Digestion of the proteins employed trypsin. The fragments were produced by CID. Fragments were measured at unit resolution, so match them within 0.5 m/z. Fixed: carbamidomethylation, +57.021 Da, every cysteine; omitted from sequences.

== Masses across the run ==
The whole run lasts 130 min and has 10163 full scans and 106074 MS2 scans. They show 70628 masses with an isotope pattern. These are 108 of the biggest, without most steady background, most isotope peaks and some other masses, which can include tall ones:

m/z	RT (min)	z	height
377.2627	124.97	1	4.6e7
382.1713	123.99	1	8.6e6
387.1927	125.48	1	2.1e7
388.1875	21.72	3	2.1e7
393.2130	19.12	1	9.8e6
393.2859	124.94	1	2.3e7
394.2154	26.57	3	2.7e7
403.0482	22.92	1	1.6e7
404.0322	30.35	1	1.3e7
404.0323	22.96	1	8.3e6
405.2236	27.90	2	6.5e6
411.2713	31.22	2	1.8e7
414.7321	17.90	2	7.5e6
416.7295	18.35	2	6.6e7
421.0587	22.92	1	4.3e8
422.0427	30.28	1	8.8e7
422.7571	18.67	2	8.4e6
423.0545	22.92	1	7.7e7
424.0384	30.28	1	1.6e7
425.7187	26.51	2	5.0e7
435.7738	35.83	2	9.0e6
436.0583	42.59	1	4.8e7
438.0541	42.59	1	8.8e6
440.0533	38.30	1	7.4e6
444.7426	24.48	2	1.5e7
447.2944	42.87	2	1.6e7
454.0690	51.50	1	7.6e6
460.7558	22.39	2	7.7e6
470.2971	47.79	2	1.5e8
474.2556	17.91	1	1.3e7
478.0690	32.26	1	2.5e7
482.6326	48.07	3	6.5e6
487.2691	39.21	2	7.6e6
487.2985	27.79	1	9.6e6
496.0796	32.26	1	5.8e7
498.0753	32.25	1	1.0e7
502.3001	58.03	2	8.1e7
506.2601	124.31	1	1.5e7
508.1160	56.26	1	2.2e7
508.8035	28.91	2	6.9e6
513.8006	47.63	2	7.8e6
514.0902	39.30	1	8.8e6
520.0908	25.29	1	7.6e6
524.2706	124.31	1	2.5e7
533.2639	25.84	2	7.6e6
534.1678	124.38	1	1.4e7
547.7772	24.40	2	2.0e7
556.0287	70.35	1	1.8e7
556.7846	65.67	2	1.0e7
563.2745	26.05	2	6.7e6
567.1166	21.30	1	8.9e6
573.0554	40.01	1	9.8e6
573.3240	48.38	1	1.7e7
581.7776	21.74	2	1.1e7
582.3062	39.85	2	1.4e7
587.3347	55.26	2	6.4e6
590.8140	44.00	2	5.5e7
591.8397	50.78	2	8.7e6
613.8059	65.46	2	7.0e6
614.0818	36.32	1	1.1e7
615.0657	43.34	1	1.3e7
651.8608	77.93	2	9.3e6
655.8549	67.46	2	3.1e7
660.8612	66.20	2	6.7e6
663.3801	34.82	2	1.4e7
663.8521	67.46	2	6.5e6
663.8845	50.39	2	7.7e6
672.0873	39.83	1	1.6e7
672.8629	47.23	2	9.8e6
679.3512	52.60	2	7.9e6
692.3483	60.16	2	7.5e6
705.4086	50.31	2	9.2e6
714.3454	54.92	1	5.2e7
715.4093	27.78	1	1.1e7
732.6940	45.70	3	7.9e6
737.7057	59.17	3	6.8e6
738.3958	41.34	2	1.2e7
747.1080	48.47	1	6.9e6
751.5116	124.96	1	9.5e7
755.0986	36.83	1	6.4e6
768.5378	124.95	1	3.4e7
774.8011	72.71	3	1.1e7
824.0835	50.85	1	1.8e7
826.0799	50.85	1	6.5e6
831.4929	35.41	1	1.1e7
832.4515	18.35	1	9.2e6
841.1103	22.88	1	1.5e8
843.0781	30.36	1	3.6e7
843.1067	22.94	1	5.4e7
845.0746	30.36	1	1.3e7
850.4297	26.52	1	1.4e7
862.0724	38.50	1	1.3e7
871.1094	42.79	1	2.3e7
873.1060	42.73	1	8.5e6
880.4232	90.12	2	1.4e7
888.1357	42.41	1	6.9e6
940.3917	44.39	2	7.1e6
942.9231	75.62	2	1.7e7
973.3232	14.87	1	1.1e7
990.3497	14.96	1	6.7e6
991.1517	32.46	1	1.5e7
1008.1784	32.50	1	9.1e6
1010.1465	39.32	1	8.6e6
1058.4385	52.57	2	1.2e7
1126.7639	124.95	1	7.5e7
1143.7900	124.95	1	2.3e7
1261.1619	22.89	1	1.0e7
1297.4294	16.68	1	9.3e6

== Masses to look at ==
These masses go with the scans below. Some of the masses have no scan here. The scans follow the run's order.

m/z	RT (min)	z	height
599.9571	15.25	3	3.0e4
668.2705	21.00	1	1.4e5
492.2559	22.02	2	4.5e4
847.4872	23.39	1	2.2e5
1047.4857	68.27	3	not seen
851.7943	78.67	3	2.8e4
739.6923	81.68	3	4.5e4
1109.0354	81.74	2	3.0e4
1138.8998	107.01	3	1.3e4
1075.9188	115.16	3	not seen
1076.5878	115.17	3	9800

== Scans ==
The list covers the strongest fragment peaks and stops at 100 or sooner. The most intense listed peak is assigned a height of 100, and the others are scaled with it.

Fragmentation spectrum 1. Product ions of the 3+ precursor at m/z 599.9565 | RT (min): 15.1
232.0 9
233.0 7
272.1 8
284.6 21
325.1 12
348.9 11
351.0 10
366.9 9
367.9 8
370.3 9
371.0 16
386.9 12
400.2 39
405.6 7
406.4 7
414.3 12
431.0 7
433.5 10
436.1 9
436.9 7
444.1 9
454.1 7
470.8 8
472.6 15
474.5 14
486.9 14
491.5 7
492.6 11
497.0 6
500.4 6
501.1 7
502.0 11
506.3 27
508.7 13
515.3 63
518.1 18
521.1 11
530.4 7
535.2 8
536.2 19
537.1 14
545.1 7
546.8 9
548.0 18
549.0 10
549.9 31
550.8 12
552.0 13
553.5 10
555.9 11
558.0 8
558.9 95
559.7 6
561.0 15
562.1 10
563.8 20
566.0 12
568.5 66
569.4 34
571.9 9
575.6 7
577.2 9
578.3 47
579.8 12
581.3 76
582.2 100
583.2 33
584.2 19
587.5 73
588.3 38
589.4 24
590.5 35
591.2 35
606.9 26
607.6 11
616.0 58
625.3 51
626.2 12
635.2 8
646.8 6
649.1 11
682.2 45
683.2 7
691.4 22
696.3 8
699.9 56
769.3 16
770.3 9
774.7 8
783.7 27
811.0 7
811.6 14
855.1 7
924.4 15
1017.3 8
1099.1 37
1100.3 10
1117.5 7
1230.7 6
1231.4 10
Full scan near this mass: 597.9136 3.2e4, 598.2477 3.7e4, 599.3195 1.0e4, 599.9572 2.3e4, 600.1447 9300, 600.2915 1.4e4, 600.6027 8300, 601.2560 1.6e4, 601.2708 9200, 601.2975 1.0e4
Putative peptide: RNPASGSGSGSASGGPAPAGR (very high)
Annotation: 232.0 -> y2, 400.2 -> y4, 568.5 -> y6, 625.3 -> y7, 682.2 -> y8, 769.3 -> y9, 492.6 -> y12++, 536.2 -> y13++, 436.1 -> b10++, 515.3 -> b12++, 558.9 -> b13++, 587.5 -> b14++, 1230.7 -> b15, 616.0 -> b15++, 699.9 -> b17++, 783.7 -> b19++, 454.1 -> y5-NH3, 470.8 -> b11-H2O++, 506.3 -> b12-H2O++, 549.9 -> b13-H2O++, 578.3 -> b14-H2O++, 626.2 -> y7 isotope, 683.2 -> y8 isotope, 770.3 -> y9 isotope

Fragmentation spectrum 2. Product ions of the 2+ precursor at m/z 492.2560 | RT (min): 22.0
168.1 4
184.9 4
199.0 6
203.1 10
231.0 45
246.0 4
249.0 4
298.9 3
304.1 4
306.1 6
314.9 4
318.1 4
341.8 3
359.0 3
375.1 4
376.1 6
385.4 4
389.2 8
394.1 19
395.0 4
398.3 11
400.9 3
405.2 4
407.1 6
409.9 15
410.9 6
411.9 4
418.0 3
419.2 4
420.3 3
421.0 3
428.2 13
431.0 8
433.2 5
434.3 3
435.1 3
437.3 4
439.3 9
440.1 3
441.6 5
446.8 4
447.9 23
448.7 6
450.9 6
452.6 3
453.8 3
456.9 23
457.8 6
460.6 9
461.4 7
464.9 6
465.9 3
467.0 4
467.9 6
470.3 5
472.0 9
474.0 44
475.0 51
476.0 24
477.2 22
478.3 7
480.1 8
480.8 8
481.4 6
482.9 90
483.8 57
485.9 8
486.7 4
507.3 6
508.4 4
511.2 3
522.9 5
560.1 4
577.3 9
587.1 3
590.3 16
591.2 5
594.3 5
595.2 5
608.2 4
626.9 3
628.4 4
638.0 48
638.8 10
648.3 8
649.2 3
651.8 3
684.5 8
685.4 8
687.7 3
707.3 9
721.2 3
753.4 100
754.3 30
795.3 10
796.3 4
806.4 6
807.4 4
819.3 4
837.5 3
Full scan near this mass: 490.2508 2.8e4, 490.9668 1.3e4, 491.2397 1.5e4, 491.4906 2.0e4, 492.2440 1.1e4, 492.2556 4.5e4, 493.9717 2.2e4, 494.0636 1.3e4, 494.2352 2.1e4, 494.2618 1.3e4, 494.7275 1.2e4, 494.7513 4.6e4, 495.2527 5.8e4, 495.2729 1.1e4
Putative peptide: TEYITTQK (high)
Annotation: 590.3 -> y5, 753.4 -> y6, 231.0 -> b2, 394.1 -> b3, 608.2 -> b5, 203.1 -> a2, 482.9 -> precursor-H2O++, 395.0 -> b3 isotope, 591.2 -> y5 isotope, 754.3 -> y6 isotope

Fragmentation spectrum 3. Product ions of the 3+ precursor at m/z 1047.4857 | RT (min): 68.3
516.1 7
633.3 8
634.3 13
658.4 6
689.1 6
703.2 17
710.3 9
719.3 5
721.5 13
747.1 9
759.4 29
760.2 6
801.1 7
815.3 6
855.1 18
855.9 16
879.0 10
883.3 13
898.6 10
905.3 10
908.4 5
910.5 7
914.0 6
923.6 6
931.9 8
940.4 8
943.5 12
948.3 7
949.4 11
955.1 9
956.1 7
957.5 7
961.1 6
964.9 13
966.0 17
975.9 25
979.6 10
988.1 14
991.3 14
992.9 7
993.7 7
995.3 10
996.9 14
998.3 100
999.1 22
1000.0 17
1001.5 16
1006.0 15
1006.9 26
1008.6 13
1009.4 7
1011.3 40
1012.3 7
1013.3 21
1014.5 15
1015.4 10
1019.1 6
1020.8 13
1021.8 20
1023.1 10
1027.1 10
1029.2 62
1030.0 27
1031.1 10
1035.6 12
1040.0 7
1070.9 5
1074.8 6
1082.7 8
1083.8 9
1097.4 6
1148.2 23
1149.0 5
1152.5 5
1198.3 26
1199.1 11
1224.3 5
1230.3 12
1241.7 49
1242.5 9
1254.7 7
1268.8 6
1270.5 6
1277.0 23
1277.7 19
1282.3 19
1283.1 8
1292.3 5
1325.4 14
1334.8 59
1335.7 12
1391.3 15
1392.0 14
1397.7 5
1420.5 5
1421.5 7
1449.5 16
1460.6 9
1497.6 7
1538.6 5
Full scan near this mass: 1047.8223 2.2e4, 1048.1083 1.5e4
Putative peptide: AATDIDASTEYNMEDALLNDETRQPLSR isolated at M+1 (high)
Annotation: 721.5 -> y12++, 879.0 -> y15++, 1001.5 -> y17++, 1198.3 -> y20++, 1241.7 -> y21++, 1277.0 -> y22++, 1391.3 -> y24++, 658.4 -> b7, 1270.5 -> b23++, 957.5 -> b10-H2O, 1011.3 -> b19-H2O++, 1334.8 -> y23++ or b24++

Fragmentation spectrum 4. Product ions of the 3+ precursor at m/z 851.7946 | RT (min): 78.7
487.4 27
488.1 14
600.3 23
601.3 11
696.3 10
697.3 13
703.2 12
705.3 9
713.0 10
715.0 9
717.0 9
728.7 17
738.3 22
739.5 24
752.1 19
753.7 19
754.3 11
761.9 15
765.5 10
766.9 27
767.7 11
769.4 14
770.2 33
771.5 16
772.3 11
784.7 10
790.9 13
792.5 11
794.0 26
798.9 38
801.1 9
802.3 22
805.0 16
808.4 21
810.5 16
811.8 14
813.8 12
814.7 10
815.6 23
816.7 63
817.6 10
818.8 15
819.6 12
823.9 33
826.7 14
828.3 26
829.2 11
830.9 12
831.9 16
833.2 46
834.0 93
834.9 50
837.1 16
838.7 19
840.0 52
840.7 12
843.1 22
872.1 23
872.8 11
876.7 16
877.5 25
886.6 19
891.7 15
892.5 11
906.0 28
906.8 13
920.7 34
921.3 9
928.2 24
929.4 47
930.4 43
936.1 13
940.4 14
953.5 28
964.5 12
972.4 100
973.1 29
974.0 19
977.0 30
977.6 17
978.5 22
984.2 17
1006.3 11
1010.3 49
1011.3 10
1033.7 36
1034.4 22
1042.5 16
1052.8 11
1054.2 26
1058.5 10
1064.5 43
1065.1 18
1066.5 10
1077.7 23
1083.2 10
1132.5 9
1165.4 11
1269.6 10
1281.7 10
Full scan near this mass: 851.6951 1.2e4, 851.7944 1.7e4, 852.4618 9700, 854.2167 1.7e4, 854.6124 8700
Putative peptide: VADLAQVISLDRDEEQGILGAALR isolated at M+1 (low); VADLAQVISLDRDEEQGILGAAIR isolated at M+1 (low)
Annotation (first sequence): 600.3 -> y6, 770.2 -> y8, 697.3 -> b7, 1010.3 -> b10, 920.7 -> b17++, 977.0 -> b18++, 1033.7 -> b19++, 828.3 -> y15++ or b15++, 601.3 -> y6 isotope, 1011.3 -> b10 isotope

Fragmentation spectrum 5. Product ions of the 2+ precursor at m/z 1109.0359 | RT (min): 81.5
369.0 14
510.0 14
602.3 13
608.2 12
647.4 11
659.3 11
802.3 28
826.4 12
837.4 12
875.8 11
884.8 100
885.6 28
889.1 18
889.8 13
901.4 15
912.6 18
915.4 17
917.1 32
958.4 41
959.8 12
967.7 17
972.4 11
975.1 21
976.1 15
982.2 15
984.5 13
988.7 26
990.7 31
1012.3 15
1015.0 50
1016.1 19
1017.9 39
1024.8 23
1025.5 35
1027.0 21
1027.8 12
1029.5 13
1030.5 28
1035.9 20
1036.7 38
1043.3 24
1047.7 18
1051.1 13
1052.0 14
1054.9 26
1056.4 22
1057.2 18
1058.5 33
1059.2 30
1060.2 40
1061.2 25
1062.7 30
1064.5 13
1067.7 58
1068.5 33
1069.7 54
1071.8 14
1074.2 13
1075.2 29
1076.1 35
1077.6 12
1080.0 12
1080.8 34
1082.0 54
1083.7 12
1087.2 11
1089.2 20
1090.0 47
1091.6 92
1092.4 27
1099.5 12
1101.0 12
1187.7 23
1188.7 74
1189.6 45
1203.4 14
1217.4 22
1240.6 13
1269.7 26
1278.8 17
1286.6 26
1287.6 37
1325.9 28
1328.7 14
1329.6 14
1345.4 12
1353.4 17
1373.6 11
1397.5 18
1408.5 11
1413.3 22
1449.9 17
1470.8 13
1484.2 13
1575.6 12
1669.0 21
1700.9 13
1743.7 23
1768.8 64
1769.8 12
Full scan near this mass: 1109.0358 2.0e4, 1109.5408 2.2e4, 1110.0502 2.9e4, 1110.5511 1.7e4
Putative peptide: STLFPNFGSMFSVAEQQQAK (high)
Annotation: 602.3 -> y5, 802.3 -> y7, 901.4 -> y8, 988.7 -> y9, 1768.8 -> y16, 884.8 -> y16++, 958.4 -> y17++, 1015.0 -> y18++, 1743.7 -> b16, 1064.5 -> b10-H2O, 1769.8 -> y16 isotope

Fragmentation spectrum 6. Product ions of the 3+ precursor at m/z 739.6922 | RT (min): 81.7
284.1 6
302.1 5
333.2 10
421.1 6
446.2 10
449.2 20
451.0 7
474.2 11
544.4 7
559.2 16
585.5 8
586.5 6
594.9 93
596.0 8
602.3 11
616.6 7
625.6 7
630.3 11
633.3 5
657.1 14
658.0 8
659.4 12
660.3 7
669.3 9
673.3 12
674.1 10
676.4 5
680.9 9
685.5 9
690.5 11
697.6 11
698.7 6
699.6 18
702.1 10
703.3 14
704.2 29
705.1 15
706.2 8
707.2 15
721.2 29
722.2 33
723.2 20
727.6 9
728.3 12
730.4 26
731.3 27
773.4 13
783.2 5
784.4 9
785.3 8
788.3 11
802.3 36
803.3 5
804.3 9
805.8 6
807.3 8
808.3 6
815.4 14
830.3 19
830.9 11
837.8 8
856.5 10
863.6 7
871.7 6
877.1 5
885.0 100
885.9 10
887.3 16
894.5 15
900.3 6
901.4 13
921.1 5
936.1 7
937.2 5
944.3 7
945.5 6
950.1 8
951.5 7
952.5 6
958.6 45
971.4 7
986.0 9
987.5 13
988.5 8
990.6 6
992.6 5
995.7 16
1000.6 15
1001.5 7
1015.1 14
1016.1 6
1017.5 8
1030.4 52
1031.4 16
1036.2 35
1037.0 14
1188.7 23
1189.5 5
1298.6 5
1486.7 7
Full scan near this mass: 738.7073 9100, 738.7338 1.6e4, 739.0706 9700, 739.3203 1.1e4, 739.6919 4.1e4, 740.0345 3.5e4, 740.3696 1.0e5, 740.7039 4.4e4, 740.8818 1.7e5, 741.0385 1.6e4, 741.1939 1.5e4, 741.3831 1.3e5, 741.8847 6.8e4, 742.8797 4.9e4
Same neutral mass as scan 5, at another charge and at about the same time. The peaks in common include scan 5's y5, y7, y8, y16++, y17++ and y18++.
Putative peptide: STLFPNFGSMFSVAEQQQAK (very high)
Annotation: 474.2 -> y4, 602.3 -> y5, 731.3 -> y6, 802.3 -> y7, 901.4 -> y8, 885.0 -> y16++, 958.6 -> y17++, 1015.1 -> y18++, 302.1 -> b3, 449.2 -> b4, 807.3 -> b7, 951.5 -> b9, 1486.7 -> b14, 1000.6 -> b18++, 1036.2 -> b19++, 784.4 -> y7-H2O, 971.4 -> y9-NH3, 284.1 -> b3-H2O, 1298.6 -> b12-H2O, 803.3 -> y7 isotope

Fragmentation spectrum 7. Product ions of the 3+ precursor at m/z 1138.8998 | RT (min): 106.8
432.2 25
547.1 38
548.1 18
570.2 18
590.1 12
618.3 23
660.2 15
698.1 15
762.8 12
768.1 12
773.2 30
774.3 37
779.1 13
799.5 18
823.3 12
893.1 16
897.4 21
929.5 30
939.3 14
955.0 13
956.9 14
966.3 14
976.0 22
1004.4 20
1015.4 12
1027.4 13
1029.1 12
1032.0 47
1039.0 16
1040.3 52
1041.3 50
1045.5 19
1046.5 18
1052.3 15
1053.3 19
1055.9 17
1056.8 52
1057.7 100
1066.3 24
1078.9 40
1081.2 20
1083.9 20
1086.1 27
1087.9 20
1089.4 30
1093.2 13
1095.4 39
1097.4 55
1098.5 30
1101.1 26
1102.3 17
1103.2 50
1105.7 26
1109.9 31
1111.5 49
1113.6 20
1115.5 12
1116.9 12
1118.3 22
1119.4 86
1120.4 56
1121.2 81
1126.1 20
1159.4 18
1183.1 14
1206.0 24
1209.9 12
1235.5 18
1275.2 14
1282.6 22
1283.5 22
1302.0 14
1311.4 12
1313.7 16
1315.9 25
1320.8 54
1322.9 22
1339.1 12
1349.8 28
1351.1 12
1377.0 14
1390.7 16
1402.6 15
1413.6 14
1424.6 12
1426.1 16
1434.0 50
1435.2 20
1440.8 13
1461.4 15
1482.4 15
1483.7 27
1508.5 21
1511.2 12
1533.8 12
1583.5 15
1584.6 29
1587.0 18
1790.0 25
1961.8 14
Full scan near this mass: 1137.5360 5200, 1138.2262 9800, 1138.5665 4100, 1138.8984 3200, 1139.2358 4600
Putative peptide: SDALACTEDGVYSLTPLSYILVDGVLIDGEAR isolated at M+2 (high)
Annotation: 432.2 -> y4, 547.1 -> y5, 660.2 -> y6, 773.2 -> y7, 929.5 -> y9, 966.3 -> y18++, 1066.3 -> y20++, 1283.5 -> y24++, 618.3 -> b6, 1119.4 -> b11, 1583.5 -> b15, 897.4 -> b17++, 1078.9 -> b20++, 1320.8 -> b25++, 1377.0 -> b26++, 1434.0 -> b27++, 1027.4 -> y10-NH3, 1482.4 -> b14 or b28-H2O++, 548.1 -> y5 isotope, 1120.4 -> b11 isotope

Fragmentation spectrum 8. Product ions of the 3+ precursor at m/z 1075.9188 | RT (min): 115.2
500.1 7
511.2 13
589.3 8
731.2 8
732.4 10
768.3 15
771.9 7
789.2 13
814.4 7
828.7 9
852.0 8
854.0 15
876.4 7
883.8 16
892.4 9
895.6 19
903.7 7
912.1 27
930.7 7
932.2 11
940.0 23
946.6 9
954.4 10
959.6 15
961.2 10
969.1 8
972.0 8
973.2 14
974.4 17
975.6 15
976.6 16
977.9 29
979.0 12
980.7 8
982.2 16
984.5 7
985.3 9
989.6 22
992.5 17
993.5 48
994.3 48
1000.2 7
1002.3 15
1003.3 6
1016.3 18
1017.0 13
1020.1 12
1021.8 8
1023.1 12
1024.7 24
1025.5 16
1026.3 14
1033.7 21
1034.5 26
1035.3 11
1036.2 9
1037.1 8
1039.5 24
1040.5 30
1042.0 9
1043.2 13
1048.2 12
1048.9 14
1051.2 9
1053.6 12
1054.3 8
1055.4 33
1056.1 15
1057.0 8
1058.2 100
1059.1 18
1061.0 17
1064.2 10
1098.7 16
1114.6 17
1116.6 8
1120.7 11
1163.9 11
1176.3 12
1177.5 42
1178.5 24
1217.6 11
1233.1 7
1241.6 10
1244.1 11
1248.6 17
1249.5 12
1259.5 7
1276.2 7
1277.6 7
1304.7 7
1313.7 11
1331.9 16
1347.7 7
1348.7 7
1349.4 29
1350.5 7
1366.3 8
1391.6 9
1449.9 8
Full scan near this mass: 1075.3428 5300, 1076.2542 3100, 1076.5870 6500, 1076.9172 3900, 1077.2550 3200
Putative peptide: GSLGTIAPIAIGFIVGANILVAGPFSGGSMNPAR (high)
Annotation: 732.4 -> y7, 789.2 -> y8, 876.4 -> y9, 1120.7 -> y11, 1177.5 -> y12, 589.3 -> y12++, 1248.6 -> y13, 1347.7 -> y14, 1116.6 -> y23++, 1313.7 -> y27++, 1349.4 -> y28++, 883.8 -> b19++, 940.0 -> b20++, 989.6 -> b21++, 1053.6 -> b23++, 1276.2 -> b28++, 1304.7 -> y27-H2O++, 511.2 -> b6-H2O, 976.6 -> b11-H2O, 980.7 -> b21-H2O++, 1178.5 -> y12 isotope, 1249.5 -> y13 isotope, 1348.7 -> y14 isotope

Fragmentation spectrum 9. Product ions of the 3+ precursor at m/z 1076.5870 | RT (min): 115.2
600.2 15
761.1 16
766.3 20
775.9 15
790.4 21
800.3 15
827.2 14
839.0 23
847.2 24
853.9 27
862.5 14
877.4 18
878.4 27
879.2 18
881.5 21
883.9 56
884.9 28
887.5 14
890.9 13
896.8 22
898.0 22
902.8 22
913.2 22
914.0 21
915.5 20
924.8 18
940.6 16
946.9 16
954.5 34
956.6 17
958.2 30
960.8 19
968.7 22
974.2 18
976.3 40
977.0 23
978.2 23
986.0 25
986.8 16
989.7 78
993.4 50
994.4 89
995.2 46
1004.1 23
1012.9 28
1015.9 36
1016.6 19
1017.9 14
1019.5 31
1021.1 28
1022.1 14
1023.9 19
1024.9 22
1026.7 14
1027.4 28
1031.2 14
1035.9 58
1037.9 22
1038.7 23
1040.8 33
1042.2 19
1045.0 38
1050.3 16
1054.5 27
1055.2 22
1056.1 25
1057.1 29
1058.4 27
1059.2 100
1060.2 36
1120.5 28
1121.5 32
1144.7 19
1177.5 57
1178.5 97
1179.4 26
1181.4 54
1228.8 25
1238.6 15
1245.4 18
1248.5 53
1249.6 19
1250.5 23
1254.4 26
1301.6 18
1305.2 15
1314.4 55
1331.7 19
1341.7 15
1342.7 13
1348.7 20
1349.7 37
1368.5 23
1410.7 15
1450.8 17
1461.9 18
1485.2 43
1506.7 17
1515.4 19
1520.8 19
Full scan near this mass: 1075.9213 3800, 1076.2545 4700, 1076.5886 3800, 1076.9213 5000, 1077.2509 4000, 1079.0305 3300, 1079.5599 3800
Putative peptide: GSLGTIAPIAIGFIVGANILVAGPFSGGSMN[Deamidated]PAR isolated at M+1 (moderate); GSLGTIAPIAIGFIVGANILVAGPFSGGSMNPAR isolated at M+2 (very low)
Annotation (first sequence): 790.4 -> y8, 877.4 -> y9, 1121.5 -> y11, 1178.5 -> y12, 1348.7 -> y14, 1314.4 -> y27++, 1349.7 -> y28++, 1485.2 -> y31++, 600.2 -> b7, 881.5 -> b10, 994.4 -> b11, 1410.7 -> b15, 827.2 -> b18++, 883.9 -> b19++, 989.7 -> b21++, 995.2 -> b11 isotope, 1179.4 -> y12 isotope

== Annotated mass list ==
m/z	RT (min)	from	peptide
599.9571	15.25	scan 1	RNPASGSGSGSASGGPAPAGR
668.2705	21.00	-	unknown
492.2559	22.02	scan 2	TEYITTQK
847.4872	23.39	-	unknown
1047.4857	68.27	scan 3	AATDIDASTEYNMEDALLNDETRQPLSR isolated at M+1
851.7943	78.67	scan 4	VADLAQVISLDRDEEQGILGAALR isolated at M+1 (I or L uncertain)
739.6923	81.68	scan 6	STLFPNFGSMFSVAEQQQAK
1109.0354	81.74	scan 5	STLFPNFGSMFSVAEQQQAK
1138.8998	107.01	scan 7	SDALACTEDGVYSLTPLSYILVDGVLIDGEAR isolated at M+2
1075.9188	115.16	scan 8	GSLGTIAPIAIGFIVGANILVAGPFSGGSMNPAR
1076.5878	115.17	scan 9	GSLGTIAPIAIGFIVGANILVAGPFSGGSMN[Deamidated]PAR isolated at M+1 (uncertain)